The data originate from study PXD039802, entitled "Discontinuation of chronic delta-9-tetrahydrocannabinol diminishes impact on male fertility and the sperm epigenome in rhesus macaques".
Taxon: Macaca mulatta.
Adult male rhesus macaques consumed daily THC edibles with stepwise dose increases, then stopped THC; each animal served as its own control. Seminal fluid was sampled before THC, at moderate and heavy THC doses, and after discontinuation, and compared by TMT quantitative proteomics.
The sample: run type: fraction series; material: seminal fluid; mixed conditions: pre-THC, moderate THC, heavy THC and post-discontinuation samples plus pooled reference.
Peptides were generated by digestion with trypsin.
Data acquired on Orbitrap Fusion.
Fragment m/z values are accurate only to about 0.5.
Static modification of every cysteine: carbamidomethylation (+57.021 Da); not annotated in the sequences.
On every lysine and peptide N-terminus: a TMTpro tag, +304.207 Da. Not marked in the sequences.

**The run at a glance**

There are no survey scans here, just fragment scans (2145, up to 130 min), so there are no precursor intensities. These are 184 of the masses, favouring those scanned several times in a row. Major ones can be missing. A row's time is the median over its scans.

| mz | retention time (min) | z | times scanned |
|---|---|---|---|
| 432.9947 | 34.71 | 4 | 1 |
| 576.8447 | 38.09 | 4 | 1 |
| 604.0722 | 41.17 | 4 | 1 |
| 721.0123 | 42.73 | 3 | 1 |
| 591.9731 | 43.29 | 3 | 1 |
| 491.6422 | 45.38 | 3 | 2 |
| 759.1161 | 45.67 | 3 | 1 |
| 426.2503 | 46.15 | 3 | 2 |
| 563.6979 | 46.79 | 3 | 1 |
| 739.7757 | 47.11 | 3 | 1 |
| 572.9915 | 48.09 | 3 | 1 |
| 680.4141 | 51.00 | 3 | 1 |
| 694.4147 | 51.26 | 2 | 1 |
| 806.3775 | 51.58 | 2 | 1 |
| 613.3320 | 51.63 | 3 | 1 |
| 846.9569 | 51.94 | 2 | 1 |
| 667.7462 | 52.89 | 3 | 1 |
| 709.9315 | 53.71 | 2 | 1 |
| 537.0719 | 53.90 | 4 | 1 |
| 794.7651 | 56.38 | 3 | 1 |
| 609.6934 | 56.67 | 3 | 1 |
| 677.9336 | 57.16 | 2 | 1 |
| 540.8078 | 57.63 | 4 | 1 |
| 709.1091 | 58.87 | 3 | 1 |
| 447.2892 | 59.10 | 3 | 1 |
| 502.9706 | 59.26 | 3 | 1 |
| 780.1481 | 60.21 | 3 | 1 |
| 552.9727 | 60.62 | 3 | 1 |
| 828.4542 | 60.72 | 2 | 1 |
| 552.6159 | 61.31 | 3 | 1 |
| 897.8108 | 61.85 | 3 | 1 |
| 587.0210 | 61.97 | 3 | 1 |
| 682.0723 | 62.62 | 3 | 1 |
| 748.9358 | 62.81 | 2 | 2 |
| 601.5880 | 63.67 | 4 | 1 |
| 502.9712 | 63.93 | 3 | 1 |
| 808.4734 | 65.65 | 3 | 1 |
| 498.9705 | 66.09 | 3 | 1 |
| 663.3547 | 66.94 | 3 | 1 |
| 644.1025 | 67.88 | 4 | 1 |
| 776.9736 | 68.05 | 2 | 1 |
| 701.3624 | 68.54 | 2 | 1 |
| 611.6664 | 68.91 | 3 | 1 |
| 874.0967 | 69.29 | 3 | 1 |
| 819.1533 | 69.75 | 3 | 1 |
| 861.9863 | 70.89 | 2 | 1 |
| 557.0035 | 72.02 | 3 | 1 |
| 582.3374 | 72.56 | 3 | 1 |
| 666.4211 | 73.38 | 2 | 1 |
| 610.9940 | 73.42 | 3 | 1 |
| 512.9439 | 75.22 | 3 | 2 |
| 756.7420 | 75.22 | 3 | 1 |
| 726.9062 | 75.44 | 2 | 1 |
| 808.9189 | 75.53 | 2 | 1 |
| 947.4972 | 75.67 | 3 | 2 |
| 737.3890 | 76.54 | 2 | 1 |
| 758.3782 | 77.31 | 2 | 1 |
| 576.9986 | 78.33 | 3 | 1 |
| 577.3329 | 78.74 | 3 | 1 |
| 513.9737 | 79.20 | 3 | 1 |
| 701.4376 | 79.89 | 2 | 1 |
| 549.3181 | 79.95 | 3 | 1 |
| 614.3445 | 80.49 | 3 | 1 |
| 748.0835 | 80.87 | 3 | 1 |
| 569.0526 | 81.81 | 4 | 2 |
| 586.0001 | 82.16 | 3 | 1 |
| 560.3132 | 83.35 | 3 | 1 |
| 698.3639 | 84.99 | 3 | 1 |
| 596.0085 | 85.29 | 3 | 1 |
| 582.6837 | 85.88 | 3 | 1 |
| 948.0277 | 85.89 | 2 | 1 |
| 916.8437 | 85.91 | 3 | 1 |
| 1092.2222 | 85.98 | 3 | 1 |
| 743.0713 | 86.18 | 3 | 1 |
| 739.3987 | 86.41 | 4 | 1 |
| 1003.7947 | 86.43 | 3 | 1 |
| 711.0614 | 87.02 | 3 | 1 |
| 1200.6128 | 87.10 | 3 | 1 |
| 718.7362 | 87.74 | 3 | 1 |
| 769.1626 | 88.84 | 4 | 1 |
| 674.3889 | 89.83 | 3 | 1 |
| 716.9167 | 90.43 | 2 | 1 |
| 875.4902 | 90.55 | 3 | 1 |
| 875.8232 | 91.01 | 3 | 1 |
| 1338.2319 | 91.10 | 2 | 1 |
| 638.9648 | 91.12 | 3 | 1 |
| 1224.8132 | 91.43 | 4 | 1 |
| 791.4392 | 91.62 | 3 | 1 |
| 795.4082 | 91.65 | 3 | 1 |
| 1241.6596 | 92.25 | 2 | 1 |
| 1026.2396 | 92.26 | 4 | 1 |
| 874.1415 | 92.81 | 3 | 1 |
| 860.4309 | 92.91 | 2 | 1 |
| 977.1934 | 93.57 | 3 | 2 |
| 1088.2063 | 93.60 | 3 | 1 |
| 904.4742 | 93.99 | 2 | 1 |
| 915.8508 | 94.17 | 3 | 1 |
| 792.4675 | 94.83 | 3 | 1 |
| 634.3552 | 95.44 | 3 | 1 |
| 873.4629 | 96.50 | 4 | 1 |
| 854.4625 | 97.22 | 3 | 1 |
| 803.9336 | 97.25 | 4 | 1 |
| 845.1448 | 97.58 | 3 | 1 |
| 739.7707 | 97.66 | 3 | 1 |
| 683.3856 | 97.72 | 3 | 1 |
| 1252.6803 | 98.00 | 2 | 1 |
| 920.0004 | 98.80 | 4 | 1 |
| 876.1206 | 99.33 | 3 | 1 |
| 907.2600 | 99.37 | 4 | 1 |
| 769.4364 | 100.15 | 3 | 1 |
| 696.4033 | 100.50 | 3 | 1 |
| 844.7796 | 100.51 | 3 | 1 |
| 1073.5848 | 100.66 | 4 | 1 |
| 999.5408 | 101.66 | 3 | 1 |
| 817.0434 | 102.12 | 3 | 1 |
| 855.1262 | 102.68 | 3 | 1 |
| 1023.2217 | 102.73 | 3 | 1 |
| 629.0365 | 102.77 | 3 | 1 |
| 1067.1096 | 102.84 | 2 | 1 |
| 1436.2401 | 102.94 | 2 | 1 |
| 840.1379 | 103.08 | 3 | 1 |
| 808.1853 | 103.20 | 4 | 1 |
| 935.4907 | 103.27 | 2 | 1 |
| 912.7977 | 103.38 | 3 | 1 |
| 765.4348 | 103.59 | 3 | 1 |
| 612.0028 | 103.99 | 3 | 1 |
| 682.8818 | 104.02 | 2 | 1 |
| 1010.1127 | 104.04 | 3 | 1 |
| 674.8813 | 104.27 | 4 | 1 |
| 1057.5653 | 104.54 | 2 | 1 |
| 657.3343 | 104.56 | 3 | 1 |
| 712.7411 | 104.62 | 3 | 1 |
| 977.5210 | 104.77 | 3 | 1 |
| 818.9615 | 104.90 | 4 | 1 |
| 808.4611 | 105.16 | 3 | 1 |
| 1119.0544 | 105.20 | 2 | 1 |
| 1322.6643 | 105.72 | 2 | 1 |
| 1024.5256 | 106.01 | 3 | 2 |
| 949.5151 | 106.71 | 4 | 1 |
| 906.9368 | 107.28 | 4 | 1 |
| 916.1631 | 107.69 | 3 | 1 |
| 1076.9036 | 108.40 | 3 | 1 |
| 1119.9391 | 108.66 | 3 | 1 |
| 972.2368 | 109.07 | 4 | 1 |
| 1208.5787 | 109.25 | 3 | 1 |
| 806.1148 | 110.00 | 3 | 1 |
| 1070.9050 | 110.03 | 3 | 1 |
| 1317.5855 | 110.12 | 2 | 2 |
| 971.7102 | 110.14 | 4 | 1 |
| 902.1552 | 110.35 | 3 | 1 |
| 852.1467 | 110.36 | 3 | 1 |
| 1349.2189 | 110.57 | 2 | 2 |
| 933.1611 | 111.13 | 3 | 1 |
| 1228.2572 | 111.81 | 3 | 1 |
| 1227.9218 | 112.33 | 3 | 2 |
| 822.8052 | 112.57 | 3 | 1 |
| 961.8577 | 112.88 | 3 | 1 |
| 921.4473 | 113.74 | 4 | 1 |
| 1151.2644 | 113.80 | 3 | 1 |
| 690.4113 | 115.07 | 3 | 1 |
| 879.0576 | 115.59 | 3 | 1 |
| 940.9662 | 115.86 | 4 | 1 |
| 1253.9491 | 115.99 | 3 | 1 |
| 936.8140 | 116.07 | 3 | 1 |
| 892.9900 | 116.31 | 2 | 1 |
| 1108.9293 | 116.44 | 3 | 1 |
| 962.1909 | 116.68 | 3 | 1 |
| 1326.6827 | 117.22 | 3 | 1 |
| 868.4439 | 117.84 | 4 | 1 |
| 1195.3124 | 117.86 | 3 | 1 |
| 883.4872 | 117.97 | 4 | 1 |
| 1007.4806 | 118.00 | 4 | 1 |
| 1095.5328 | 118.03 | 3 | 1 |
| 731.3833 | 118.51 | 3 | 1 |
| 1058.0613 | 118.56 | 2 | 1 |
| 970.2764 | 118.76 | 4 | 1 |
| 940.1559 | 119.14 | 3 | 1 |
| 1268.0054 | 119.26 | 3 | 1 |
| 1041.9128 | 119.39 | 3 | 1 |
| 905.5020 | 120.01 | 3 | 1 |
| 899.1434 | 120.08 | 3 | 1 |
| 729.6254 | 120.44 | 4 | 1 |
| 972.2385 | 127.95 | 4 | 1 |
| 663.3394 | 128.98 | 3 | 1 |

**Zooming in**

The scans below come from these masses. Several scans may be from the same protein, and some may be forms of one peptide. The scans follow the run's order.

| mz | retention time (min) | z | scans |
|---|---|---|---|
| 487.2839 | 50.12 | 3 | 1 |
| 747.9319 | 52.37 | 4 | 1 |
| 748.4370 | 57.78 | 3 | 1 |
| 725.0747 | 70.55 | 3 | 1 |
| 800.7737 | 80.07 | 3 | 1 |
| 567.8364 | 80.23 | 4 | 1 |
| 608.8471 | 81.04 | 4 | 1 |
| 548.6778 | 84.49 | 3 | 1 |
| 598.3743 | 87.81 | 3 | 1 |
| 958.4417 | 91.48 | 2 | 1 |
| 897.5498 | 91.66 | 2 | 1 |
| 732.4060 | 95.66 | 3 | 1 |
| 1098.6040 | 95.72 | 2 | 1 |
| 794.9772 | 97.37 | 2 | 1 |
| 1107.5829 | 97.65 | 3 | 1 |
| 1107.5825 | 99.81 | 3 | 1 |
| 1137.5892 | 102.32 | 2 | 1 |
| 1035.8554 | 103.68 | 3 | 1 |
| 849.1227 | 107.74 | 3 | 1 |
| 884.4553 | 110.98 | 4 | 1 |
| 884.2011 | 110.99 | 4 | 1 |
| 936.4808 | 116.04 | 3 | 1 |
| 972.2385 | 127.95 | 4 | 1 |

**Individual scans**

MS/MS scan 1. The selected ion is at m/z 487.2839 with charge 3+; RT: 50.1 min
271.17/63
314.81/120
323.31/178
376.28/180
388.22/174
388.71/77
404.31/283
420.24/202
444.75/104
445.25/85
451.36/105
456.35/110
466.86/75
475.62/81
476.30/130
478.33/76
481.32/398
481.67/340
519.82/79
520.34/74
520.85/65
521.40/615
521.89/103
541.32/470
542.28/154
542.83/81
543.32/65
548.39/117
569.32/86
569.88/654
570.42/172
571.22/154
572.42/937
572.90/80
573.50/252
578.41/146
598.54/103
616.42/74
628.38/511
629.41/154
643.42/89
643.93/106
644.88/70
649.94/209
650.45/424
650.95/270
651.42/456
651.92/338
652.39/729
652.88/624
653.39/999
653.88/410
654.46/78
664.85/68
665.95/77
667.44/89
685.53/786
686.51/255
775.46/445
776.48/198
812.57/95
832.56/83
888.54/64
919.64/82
Proposed peptides:
1) APVIFSHSAAR	almost certain
What each peak is: 271.17 -> y5^2, 314.81 -> y6^2, 376.28 -> b1, 388.22 -> y7^2, 404.31 -> y4, 444.75 -> y8^2, 451.36 -> b6-18^2, 481.32 -> precursor-18^3, 519.82 -> b7-18^2, 541.32 -> y5, 542.28 -> y5 iso1, 542.83 -> y10^2, 572.42 -> b3 or b8^2, 628.38 -> y6, 629.41 -> y6 iso1, 643.42 -> b10^2, 685.53 -> b4, 686.51 -> b4 iso1, 775.46 -> y7, 776.48 -> y7 iso1, 832.56 -> b5, 888.54 -> y8, 919.64 -> b6

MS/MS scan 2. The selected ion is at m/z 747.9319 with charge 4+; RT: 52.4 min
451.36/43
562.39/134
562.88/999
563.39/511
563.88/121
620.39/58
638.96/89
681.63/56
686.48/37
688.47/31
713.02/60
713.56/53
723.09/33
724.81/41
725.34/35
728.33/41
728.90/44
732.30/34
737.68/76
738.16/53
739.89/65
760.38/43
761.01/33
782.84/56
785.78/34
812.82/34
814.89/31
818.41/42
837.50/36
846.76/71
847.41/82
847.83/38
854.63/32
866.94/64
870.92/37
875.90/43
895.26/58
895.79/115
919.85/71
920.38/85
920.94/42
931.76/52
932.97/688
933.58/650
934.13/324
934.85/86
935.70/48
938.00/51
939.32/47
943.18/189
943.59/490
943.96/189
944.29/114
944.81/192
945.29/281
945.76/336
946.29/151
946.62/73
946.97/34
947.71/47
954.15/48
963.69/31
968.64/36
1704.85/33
Proposed peptides:
1) FHVEEEGKGQDPSGKK	almost certain
What each peak is: 451.36 -> y1, 562.88 -> y5^2, 638.96 -> y10^3, 688.47 -> b3, 713.02 -> y8^2, 782.84 -> b8^2, 920.38 -> y9-18^2 or y9-17^2, 932.97 -> b11^2

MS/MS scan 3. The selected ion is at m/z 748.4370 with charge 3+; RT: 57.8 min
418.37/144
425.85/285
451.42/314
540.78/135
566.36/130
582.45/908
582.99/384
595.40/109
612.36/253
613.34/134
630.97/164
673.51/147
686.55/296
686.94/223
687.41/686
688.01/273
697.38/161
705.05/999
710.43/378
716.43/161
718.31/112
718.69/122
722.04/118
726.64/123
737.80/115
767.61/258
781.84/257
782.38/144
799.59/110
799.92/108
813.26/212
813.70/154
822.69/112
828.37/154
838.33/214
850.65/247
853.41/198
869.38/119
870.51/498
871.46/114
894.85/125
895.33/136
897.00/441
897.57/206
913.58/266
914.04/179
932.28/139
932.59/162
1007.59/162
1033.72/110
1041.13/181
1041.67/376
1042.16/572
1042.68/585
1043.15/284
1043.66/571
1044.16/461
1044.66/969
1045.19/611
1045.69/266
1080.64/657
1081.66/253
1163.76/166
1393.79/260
Proposed peptides:
1) IKPSEPICGSDK	almost certain
What each peak is: 418.37 -> b1, 425.85 -> b2^2, 451.42 -> y1, 540.78 -> y7^2, 566.36 -> y2, 582.45 -> b5^2, 630.97 -> b6^2, 687.41 -> b7^2, 697.38 -> y10^2, 710.43 -> y4, 767.61 -> b8^2, 822.69 -> a2, 850.65 -> b2, 870.51 -> y5, 871.46 -> y5 iso1, 897.00 -> b11^2, 913.58 -> y11^2, 1080.64 -> y7, 1081.66 -> y7 iso1, 1163.76 -> b5, 1393.79 -> y10

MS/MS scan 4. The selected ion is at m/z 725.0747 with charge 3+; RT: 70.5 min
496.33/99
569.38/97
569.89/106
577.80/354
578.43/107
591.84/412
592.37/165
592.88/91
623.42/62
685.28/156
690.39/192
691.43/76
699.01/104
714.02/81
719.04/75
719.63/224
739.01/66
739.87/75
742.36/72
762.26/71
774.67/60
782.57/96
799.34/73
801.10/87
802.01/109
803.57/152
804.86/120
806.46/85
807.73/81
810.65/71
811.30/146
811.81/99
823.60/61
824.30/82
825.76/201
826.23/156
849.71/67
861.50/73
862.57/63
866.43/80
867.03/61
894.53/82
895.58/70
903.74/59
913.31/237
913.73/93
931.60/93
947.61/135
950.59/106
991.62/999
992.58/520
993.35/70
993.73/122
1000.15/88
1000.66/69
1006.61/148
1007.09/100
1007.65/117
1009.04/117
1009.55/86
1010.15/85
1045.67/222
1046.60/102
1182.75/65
Proposed peptides:
1) TLGNIQNHPGLTSYVVR	almost certain
What each peak is: 496.33 -> y9^2, 591.84 -> b8^2, 623.42 -> y5, 690.39 -> b4, 691.43 -> b4 iso1, 742.36 -> y13^2, 799.34 -> y14^2, 803.57 -> b5, 810.65 -> b13-18^2, 894.53 -> y8, 931.60 -> b6, 950.59 -> b15^2, 991.62 -> y9, 992.58 -> y9 iso1, 1000.15 -> b16^2, 1045.67 -> b7, 1046.60 -> b7 iso1, 1182.75 -> b8

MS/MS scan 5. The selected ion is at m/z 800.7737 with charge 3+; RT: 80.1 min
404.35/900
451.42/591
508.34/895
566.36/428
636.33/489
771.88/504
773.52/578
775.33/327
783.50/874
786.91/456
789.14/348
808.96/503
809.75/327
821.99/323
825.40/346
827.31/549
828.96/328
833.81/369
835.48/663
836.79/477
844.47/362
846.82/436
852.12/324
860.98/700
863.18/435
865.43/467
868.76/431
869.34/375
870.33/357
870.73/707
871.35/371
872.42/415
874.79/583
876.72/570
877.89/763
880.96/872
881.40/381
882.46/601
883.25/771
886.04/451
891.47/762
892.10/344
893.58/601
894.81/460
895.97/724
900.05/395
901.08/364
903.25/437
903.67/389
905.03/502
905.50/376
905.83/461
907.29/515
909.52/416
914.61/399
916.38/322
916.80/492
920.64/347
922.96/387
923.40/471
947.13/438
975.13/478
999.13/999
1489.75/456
Proposed peptides:
1) VPLQQNFQDNQFQGK picked at isotope +1	highly likely
What each peak is: 404.35 -> b1, 451.42 -> y1, 508.34 -> y2, 566.36 -> b7^2, 636.33 -> y3, 783.50 -> y4, 808.96 -> b11^2, 882.46 -> b12^2, 893.58 -> y12^2 or y5-18, 975.13 -> b14^2

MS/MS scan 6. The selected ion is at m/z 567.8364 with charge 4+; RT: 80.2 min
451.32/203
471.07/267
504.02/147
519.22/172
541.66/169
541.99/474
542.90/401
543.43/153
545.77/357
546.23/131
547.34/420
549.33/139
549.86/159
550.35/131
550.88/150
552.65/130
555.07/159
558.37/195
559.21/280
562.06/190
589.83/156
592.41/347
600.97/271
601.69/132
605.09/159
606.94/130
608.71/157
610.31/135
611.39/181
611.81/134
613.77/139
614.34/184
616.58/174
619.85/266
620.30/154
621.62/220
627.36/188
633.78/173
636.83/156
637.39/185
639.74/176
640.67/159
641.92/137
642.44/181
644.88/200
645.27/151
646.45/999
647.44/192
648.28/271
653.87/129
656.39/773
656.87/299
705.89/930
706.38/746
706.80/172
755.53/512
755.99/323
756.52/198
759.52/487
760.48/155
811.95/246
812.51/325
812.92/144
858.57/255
Proposed peptides:
1) ELVLVVQVHNRPEYLR	almost certain
What each peak is: 451.32 -> y3, 541.99 -> y13^3, 547.34 -> b2, 592.41 -> y9^2, 646.45 -> b3, 647.44 -> b3 iso1, 656.39 -> y10^2, 705.89 -> y11^2, 755.53 -> y12^2, 759.52 -> b4, 760.48 -> b4 iso1, 811.95 -> y13^2, 858.57 -> b5

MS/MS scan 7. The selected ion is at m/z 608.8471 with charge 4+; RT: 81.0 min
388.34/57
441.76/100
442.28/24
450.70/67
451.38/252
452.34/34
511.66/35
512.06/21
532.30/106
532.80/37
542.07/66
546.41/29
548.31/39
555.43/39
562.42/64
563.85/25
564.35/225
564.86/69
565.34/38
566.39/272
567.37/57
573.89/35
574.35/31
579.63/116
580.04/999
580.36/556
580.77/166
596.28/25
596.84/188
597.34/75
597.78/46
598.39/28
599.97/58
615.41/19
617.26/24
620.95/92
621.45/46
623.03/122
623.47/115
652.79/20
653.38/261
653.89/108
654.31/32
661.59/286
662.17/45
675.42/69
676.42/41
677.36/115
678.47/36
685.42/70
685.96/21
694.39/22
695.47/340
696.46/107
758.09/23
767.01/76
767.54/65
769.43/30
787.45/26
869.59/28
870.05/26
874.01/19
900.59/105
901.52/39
Proposed peptides:
1) M[Oxidation]YATIYELKEDK	almost certain
What each peak is: 451.38 -> y1, 532.30 -> b6^2, 564.35 -> y4^2, 566.39 -> y2, 567.37 -> y2 iso1, 596.84 -> b7^2, 615.41 -> b2, 620.95 -> y5^2, 653.38 -> b8^2, 695.47 -> y3, 696.46 -> y3 iso1, 787.45 -> b4, 900.59 -> b5, 901.52 -> b5 iso1

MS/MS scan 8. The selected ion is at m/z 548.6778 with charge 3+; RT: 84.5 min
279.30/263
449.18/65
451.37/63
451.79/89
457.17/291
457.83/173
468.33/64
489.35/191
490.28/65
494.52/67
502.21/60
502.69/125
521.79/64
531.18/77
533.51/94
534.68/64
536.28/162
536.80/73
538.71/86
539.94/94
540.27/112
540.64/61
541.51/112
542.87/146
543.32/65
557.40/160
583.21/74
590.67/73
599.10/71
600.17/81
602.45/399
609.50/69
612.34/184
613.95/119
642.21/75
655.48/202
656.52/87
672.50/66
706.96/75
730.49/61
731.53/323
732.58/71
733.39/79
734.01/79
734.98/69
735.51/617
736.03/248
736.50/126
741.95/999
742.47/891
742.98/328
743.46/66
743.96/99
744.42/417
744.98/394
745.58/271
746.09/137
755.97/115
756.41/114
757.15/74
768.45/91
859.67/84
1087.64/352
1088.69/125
Proposed peptides:
1) LALEQIDLIRR	almost certain
What each peak is: 279.30 -> y4^2, 457.17 -> y7^2, 489.35 -> b2, 490.28 -> b2 iso1, 521.79 -> y8^2, 542.87 -> precursor-18^3, 557.40 -> y4, 602.45 -> b3, 613.95 -> y10^2, 672.50 -> y5, 731.53 -> b4, 732.58 -> b4 iso1, 735.51 -> b10^2, 768.45 -> y6-17, 859.67 -> b5, 1087.64 -> b7, 1088.69 -> b7 iso1

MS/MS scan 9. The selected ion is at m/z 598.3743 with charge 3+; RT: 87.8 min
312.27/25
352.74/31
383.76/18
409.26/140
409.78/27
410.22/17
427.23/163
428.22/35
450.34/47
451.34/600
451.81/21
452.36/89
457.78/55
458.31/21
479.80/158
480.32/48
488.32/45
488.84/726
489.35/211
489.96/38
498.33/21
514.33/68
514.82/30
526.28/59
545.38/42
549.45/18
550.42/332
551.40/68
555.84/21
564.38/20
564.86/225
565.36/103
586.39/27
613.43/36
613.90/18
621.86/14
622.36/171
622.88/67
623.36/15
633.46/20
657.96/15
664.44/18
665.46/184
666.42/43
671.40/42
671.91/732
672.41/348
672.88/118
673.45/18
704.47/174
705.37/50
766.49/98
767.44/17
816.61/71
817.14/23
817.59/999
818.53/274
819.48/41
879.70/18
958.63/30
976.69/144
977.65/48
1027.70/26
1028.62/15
Proposed peptides:
1) NTLAIPLTDVK	almost certain
What each peak is: 409.26 -> b5^2, 451.34 -> y1, 457.78 -> b6^2, 479.80 -> y6-18^2, 488.84 -> y6^2, 514.33 -> b7^2, 545.38 -> y7^2, 550.42 -> y2, 551.40 -> y2 iso1, 555.84 -> b8-18^2, 564.86 -> b8^2, 613.43 -> b9-18^2, 622.36 -> b9^2, 633.46 -> b3, 665.46 -> y3, 666.42 -> y3 iso1, 671.91 -> b10^2, 704.47 -> b4, 705.37 -> b4 iso1, 766.49 -> y4, 767.44 -> y4 iso1, 817.59 -> b5, 818.53 -> b5 iso1, 958.63 -> y6-18, 976.69 -> y6, 977.65 -> y6 iso1, 1027.70 -> b7, 1028.62 -> b7 iso1

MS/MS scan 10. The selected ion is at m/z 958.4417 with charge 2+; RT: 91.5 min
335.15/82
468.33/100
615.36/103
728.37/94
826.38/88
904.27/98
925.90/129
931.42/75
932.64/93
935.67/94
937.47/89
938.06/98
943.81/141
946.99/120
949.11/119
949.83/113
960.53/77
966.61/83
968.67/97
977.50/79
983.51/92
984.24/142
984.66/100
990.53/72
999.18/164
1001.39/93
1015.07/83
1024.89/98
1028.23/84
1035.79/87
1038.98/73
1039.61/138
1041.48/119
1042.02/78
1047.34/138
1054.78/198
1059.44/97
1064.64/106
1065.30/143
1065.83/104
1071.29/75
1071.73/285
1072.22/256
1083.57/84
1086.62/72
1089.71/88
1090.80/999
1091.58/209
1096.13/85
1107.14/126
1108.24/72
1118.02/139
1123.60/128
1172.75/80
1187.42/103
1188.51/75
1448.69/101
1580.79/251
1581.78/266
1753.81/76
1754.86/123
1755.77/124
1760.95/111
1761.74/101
Proposed peptides: no reliable match

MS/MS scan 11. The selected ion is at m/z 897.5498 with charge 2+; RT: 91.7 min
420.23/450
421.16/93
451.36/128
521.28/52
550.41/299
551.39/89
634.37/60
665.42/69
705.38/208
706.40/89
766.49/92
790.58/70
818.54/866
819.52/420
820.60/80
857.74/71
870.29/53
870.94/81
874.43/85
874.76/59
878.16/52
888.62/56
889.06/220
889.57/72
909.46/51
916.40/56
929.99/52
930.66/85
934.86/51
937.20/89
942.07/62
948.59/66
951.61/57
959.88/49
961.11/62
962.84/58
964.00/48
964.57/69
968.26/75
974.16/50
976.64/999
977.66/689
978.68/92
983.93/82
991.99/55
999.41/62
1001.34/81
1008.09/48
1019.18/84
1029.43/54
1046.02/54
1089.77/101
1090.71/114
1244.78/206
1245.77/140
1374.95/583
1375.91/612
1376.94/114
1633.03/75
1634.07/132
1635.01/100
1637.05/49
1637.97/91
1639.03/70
Compared with scan 9, the neutral mass is about 0.98 Da heavier. Recurring here: scan 9's y1, y2, y3, y4 and y6.
Proposed peptides:
1) N[Deamidated]TLAIPLTDVK	almost certain
What each peak is: 420.23 -> b1, 421.16 -> b1 iso1, 451.36 -> y1, 521.28 -> b2, 550.41 -> y2, 551.39 -> y2 iso1, 634.37 -> b3, 665.42 -> y3, 705.38 -> b4, 706.40 -> b4 iso1, 766.49 -> y4, 790.58 -> a5, 818.54 -> b5, 819.52 -> b5 iso1, 888.62 -> precursor-18^2, 976.64 -> y6, 977.66 -> y6 iso1, 1089.77 -> y7, 1244.78 -> b9, 1245.77 -> b9 iso1, 1374.95 -> y10, 1375.91 -> y10 iso1

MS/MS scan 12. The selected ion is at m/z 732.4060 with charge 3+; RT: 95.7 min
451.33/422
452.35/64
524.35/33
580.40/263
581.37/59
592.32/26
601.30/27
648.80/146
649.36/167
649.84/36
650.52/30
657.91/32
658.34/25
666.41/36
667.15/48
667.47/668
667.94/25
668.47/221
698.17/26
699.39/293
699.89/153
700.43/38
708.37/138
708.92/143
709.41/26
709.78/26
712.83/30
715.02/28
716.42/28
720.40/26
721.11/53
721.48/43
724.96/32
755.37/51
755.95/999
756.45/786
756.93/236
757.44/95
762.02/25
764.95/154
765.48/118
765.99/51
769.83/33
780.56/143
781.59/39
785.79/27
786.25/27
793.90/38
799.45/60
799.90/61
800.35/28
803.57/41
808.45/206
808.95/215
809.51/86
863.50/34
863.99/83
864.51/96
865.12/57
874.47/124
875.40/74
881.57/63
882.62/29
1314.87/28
Proposed peptides:
1) QYMFPETLTISEK	almost certain
What each peak is: 451.33 -> y1, 452.35 -> y1 iso1, 580.40 -> y2, 581.37 -> y2 iso1, 601.30 -> b7^2, 648.80 -> b8-18^2, 657.91 -> b8^2, 667.47 -> y3, 699.39 -> a3 or b9-18^2, 708.37 -> b9^2, 755.95 -> b10-18^2, 764.95 -> b10^2, 780.56 -> y4, 781.59 -> y4 iso1, 808.45 -> b11^2, 863.99 -> b12-18^2, 874.47 -> b4, 875.40 -> b4 iso1, 881.57 -> y5, 882.62 -> y5 iso1

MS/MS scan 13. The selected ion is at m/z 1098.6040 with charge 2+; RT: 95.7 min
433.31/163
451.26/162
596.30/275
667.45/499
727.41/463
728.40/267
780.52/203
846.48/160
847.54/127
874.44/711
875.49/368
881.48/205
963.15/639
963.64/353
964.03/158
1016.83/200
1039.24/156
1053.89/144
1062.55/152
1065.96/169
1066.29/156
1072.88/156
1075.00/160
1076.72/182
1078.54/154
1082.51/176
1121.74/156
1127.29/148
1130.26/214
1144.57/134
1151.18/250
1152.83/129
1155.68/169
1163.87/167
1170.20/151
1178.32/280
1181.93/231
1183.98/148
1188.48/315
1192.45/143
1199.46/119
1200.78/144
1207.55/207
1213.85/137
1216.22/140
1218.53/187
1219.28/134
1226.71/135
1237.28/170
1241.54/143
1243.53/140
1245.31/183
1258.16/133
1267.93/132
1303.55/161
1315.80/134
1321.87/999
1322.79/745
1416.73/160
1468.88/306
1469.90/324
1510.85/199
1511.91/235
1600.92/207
Proposed peptides:
1) QYMFPETLTISEK picked at isotope +1	almost certain
What each peak is: 433.31 -> b1, 451.26 -> y1, 596.30 -> b2, 667.45 -> y3, 727.41 -> b3, 728.40 -> b3 iso1, 780.52 -> y4, 846.48 -> a4, 874.44 -> b4, 875.49 -> b4 iso1, 881.48 -> y5, 1082.51 -> b6-18, 1321.87 -> y9, 1322.79 -> y9 iso1, 1468.88 -> y10, 1469.90 -> y10 iso1, 1510.85 -> b10-18, 1511.91 -> b10-17

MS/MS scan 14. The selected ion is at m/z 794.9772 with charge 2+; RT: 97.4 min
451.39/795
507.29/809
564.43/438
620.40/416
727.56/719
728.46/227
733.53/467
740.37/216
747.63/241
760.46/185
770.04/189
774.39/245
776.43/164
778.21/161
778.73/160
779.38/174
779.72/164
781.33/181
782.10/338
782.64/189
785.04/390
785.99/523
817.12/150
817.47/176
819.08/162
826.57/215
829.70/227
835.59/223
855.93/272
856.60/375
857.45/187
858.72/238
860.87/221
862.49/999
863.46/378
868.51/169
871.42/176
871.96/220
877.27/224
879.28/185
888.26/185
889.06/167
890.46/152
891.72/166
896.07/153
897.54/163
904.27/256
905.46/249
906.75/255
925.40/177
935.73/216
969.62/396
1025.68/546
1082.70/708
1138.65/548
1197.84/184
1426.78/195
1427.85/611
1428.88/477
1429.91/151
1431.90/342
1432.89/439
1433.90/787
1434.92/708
Proposed peptides:
1) SDILEYLK	almost certain
What each peak is: 451.39 -> y1, 507.29 -> b2, 564.43 -> y2, 620.40 -> b3, 727.56 -> y3, 728.46 -> y3 iso1, 733.53 -> b4, 785.99 -> precursor-18^2, 856.60 -> y4, 857.45 -> y4 iso1, 862.49 -> b5, 863.46 -> b5 iso1, 969.62 -> y5, 1025.68 -> b6, 1082.70 -> y6, 1138.65 -> b7, 1197.84 -> y7

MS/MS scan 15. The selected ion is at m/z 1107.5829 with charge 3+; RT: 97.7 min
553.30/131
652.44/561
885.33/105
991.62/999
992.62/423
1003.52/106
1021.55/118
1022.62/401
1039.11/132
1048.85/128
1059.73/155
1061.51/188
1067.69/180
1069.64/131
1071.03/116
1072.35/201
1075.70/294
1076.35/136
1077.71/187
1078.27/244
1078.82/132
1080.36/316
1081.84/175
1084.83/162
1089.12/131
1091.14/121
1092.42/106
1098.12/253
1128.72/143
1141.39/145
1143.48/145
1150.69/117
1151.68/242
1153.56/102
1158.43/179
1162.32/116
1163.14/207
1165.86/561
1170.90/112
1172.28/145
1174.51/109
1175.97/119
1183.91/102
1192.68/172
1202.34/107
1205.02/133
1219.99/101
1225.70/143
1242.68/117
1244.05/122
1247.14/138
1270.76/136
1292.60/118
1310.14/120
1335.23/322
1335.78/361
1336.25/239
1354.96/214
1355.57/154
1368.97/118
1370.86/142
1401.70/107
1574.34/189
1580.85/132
Proposed peptides:
1) TFVPGSQPGEFTLGN[Deamidated]IQNHPGLTSYVVR	about even
2) TFVPGSQPGEFTLGNIQN[Deamidated]HPGLTSYVVR	less likely
3) TFVPGSQPGEFTLGNIQ[Deamidated]NHPGLTSYVVR	less likely
The doubt is over which residue is modified.
What each peak is (top candidate): 553.30 -> b2, 652.44 -> b3, 885.33 -> y16^2, 991.62 -> y9, 992.62 -> y9 iso1, 1003.52 -> b7-18, 1021.55 -> b7, 1128.72 -> y10, 1150.69 -> y21^2, 1165.86 -> b19^2, 1225.70 -> y11-17, 1242.68 -> y11, 1335.23 -> y25^2, 1370.86 -> y12

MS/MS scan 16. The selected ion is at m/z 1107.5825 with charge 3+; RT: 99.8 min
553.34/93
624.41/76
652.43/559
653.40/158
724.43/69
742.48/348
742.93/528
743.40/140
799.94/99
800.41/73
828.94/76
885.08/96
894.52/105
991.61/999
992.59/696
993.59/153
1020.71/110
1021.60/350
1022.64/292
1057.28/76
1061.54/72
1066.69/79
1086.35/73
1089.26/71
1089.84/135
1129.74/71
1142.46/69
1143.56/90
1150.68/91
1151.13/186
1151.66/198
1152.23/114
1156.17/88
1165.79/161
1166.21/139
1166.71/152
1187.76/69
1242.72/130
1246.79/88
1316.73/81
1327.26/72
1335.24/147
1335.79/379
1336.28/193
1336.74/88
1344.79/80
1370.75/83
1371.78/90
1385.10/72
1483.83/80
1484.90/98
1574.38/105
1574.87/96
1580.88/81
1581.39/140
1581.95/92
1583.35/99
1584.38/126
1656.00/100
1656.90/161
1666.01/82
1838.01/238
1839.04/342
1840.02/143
Against scan 4, this peptide measures about 1147.52 Da heavier. Recurring here: that scan's y8, y9 and y13^2. Moved by the same mass, divided by the ion's charge: that scan's b4 to 1838.01 (b15 here), b8^2 to 1165.79 (b19^2 here).
Proposed peptides:
1) TFVPGSQPGEFTLGN[Deamidated]IQNHPGLTSYVVR	highly likely
What each peak is: 553.34 -> b2, 624.41 -> a3, 652.43 -> b3, 653.40 -> b3 iso1, 724.43 -> y6, 742.48 -> y13^2, 799.94 -> y14^2, 885.08 -> y16^2, 894.52 -> y8, 991.61 -> y9, 992.59 -> y9 iso1, 1021.60 -> b7, 1150.68 -> y21^2, 1165.79 -> b19^2, 1242.72 -> y11, 1335.24 -> y25^2, 1370.75 -> y12, 1483.83 -> y13, 1580.88 -> y14-18, 1656.00 -> y15, 1666.01 -> b13, 1838.01 -> b15

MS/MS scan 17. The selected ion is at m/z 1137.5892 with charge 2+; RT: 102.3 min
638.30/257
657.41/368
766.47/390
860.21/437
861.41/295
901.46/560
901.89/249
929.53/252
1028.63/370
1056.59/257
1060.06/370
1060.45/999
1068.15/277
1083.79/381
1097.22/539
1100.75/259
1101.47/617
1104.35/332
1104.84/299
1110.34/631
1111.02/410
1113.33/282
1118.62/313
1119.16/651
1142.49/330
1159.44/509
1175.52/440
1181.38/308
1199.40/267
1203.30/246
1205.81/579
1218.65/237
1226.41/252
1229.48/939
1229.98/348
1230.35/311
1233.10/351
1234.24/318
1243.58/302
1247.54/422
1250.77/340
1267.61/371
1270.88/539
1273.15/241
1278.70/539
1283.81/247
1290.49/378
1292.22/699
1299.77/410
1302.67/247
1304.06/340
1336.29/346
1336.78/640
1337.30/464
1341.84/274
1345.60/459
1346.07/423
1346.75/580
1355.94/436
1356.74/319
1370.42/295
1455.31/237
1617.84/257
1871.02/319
Proposed peptides:
1) VSFQYPEFSVELPNTGR	more likely than not
What each peak is: 638.30 -> b3, 657.41 -> y6, 766.47 -> b4, 929.53 -> b5, 1302.67 -> b8, 1345.60 -> y12, 1617.84 -> b11, 1871.02 -> y16

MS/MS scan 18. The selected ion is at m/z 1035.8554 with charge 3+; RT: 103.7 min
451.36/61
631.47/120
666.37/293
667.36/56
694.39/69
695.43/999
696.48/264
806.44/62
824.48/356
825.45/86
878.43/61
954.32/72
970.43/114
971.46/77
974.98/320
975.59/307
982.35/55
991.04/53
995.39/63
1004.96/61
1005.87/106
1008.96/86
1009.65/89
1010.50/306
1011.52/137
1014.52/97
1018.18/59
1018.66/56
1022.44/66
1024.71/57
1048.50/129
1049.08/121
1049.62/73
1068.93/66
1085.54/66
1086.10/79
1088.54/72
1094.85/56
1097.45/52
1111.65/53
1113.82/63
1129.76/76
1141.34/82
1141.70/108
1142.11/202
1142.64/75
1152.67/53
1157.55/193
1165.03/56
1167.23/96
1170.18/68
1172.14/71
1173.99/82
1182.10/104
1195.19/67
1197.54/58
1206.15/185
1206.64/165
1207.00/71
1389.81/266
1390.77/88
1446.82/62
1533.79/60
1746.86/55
Proposed peptides:
1) NSCPPTSDLLGSSSQLFWEPM[Oxidation]K	almost certain
What each peak is: 451.36 -> y1, 666.37 -> b3, 667.36 -> b3 iso1, 695.43 -> y3, 696.48 -> y3 iso1, 806.44 -> y4-18, 824.48 -> y4, 825.45 -> y4 iso1, 974.98 -> b16^2, 1010.50 -> y5, 1011.52 -> y5 iso1, 1048.50 -> b7, 1141.70 -> b18^2, 1157.55 -> y6, 1172.14 -> y18^2, 1206.15 -> b19^2, 1389.81 -> b10, 1390.77 -> b10 iso1, 1446.82 -> b11, 1533.79 -> b12

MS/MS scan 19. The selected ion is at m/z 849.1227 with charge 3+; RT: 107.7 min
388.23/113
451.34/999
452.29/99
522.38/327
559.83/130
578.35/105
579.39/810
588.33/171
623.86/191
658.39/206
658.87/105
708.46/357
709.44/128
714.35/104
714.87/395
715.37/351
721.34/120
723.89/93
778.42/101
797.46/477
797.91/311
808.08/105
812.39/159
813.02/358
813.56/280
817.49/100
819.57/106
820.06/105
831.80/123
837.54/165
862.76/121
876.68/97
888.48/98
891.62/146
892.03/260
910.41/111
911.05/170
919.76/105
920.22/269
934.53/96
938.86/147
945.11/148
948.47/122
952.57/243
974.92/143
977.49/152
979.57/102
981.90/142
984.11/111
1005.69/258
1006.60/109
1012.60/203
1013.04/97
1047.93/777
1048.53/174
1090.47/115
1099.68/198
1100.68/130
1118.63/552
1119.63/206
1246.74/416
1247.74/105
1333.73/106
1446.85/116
Proposed peptides:
1) VLNNMEIGASLFDEEGAK	almost certain
What each peak is: 451.34 -> y1, 452.29 -> y1 iso1, 522.38 -> y2, 579.39 -> y3, 623.86 -> b9^2, 658.39 -> b10-18^2, 708.46 -> y4, 709.44 -> y4 iso1, 714.35 -> y11^2, 723.89 -> b11^2, 797.46 -> b12^2, 837.54 -> y5, 876.68 -> b5, 892.03 -> y14-18^2, 919.76 -> b14^2, 934.53 -> y6-18, 952.57 -> y6, 984.11 -> b15^2, 1005.69 -> b6, 1006.60 -> b6 iso1, 1012.60 -> b16^2, 1047.93 -> b17^2, 1099.68 -> y7, 1118.63 -> b7, 1119.63 -> b7 iso1, 1246.74 -> b9, 1247.74 -> b9 iso1, 1333.73 -> b10, 1446.85 -> b11

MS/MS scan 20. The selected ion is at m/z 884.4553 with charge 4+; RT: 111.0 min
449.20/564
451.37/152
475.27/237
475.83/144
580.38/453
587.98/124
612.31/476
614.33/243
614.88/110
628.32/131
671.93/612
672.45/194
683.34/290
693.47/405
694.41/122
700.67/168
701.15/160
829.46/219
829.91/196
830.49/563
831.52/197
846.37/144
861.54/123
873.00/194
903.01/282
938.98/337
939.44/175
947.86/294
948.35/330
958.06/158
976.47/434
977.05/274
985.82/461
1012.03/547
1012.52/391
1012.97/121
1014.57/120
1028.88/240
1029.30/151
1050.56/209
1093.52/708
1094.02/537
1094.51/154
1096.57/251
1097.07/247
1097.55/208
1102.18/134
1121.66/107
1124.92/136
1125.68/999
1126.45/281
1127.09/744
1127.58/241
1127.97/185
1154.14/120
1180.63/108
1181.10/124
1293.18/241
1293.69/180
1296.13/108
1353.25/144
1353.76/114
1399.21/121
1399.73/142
Proposed peptides:
1) KPDYDDWESGLNAMECALHLEK picked at isotope +1	highly likely
What each peak is: 451.37 -> y1, 475.27 -> b3^2, 580.38 -> y2, 587.98 -> y7^2, 614.33 -> b5^2, 671.93 -> b6^2, 693.47 -> y3, 694.41 -> y3 iso1, 829.46 -> b8^2, 830.49 -> y4, 831.52 -> y4 iso1, 873.00 -> b9^2, 938.98 -> y14^2, 958.06 -> b11^2, 985.82 -> b20^3, 1014.57 -> y6, 1050.56 -> b13^2, 1096.57 -> y16^2, 1154.14 -> y17^2, 1180.63 -> b15^2, 1293.18 -> y19^2, 1296.13 -> b17^2, 1399.21 -> y21^2

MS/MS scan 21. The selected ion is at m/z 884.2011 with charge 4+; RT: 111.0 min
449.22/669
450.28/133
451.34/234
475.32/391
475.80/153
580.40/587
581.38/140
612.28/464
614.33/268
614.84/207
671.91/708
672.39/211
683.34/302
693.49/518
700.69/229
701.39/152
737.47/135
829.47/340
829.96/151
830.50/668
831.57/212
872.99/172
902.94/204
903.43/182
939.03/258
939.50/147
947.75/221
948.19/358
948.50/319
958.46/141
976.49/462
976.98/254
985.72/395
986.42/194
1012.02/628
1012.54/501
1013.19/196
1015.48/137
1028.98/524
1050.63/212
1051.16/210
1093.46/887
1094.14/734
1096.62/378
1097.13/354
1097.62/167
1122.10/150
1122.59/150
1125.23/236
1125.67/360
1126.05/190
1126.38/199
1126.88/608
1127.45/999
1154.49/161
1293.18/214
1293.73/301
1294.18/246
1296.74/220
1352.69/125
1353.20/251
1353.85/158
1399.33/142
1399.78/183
Proposed peptides:
1) KPDYDDWESGLNAMECALHLEK	almost certain
What each peak is: 451.34 -> y1, 475.32 -> b3^2, 580.40 -> y2, 581.38 -> y2 iso1, 614.33 -> b5^2, 671.91 -> b6^2, 693.49 -> y3, 737.47 -> b1, 829.47 -> b8^2, 830.50 -> y4, 831.57 -> y4 iso1, 872.99 -> b9^2, 939.03 -> y14^2, 948.19 -> b19^3, 958.46 -> b11^2, 985.72 -> b20^3, 1015.48 -> b12^2, 1050.63 -> b13^2, 1096.62 -> y16^2, 1154.49 -> y17^2, 1293.18 -> y19^2, 1352.69 -> b18^2, 1399.33 -> y21^2

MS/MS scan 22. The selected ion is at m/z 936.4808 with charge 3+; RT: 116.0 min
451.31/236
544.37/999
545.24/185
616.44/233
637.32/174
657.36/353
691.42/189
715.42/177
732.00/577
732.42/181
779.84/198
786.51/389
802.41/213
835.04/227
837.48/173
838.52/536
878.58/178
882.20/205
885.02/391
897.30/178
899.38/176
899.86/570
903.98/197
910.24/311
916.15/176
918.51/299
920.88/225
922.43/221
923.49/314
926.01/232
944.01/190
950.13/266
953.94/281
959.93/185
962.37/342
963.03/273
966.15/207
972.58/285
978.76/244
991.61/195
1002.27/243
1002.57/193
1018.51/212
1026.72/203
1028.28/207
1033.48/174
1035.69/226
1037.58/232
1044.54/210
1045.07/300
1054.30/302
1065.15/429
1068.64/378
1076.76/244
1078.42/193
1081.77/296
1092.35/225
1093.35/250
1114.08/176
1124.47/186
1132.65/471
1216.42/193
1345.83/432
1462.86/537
Proposed peptides:
1) ASEVFVSFQYPEFSVELPNTGR	highly likely
What each peak is: 544.37 -> y5, 545.24 -> y5 iso1, 657.36 -> y6, 691.42 -> b4, 732.00 -> b10^2, 786.51 -> y7, 838.52 -> b5, 918.51 -> b13^2, 962.37 -> b14^2, 972.58 -> y9, 1002.57 -> b15-18^2, 1132.65 -> b17^2, 1345.83 -> y12, 1462.86 -> b10

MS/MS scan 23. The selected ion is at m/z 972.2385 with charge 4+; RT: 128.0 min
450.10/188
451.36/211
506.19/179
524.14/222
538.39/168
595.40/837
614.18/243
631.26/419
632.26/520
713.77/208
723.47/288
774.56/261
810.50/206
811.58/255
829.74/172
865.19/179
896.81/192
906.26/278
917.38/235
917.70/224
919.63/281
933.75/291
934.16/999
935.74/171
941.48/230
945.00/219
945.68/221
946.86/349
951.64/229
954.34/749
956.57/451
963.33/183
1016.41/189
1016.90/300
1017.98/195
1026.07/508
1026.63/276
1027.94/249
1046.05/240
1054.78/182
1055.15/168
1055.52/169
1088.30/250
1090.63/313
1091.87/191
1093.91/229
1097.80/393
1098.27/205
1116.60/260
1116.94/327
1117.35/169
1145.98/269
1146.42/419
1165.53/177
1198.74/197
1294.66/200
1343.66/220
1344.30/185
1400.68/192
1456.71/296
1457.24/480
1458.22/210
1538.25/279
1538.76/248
Proposed peptides: unassigned

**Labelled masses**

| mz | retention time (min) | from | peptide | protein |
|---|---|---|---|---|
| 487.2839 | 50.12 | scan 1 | APVIFSHSAAR | DPEP3 |
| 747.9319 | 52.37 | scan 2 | FHVEEEGKGQDPSGKK | PGK2 |
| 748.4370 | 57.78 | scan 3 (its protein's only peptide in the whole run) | IKPSEPICGSDK | SPINK8 (rests on one peptide) |
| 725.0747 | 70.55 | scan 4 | TLGNIQNHPGLTSYVVR | LCN2 |
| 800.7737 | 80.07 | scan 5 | VPLQQNFQDNQFQGK picked at isotope +1 | LCN2 |
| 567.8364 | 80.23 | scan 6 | ELVLVVQVHNRPEYLR | MGAT2 |
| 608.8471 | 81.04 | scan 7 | M[Oxidation]YATIYELKEDK | LCN2 |
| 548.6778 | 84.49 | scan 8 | LALEQIDLIRR | DPEP3 |
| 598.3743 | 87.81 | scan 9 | NTLAIPLTDVK | TGM4 |
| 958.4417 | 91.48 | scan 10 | unassigned | - |
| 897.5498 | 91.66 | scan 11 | N[Deamidated]TLAIPLTDVK | TGM4 |
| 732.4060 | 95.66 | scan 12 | QYMFPETLTISEK | MGAT2 |
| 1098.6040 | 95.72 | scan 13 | QYMFPETLTISEK picked at isotope +1 | MGAT2 |
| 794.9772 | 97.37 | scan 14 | SDILEYLK | Glutathione peroxidase (G7MRB5) |
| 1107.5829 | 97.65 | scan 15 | TFVPGSQPGEFTLGN[Deamidated]IQNHPGLTSYVVR (site uncertain) | LCN2 |
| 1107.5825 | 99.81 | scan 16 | TFVPGSQPGEFTLGN[Deamidated]IQNHPGLTSYVVR | LCN2 |
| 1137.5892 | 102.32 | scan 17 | VSFQYPEFSVELPNTGR (uncertain) | TGM4, if the peptide is right |
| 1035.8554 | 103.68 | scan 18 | NSCPPTSDLLGSSSQLFWEPM[Oxidation]K | Glutathione peroxidase (G7MRB5) |
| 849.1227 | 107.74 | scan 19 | VLNNMEIGASLFDEEGAK | PGK2 |
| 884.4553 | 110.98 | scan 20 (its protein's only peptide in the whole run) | KPDYDDWESGLNAMECALHLEK picked at isotope +1 | Ferritin (G7N0L9) (rests on one peptide) |
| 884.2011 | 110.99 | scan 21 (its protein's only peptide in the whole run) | KPDYDDWESGLNAMECALHLEK | Ferritin (G7N0L9) (rests on one peptide) |
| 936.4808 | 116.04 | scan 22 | ASEVFVSFQYPEFSVELPNTGR | TGM4 |
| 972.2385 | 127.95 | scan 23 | unassigned | - |

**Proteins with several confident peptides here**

- Scans 1 and 8: 2 peptides of Dipeptidase 3 (DPEP3, F7G4B9). These scans cover residues 181-191 and 309-319 of its 513 residues.
- Scans 2 and 19: 2 peptides of Phosphoglycerate kinase (PGK2, F7H0D2). These scans cover residues 104-119 and 227-244 of its 377 residues.
- Scans 4, 5, 7, 15 and 16: 4 peptides of Lipocalin 2 (LCN2, H9H4D4). These scans cover residues 75-89, 110-121 and 141-168 of its 237 residues.
- Scans 6, 12 and 13: 2 peptides of Alpha-1,6-mannosyl-glycoprotein 2-beta-N-acetylglucosaminyltransferase (MGAT2, G7MXP7). These scans cover residues 117-132 and 404-416 of its 447 residues.
- Scans 9, 11 and 22: 2 peptides of Protein-glutamine gamma-glutamyltransferase 4 (TGM4, A0A5F8AHV0). These scans cover residues 577-598 and 611-621 of its 684 residues. Scan 17 may belong here too.
- Scans 14 and 18: 2 peptides of Glutathione peroxidase (EGK_14625, G7MRB5). These scans cover residues 155-176 and 210-217 of its 222 residues.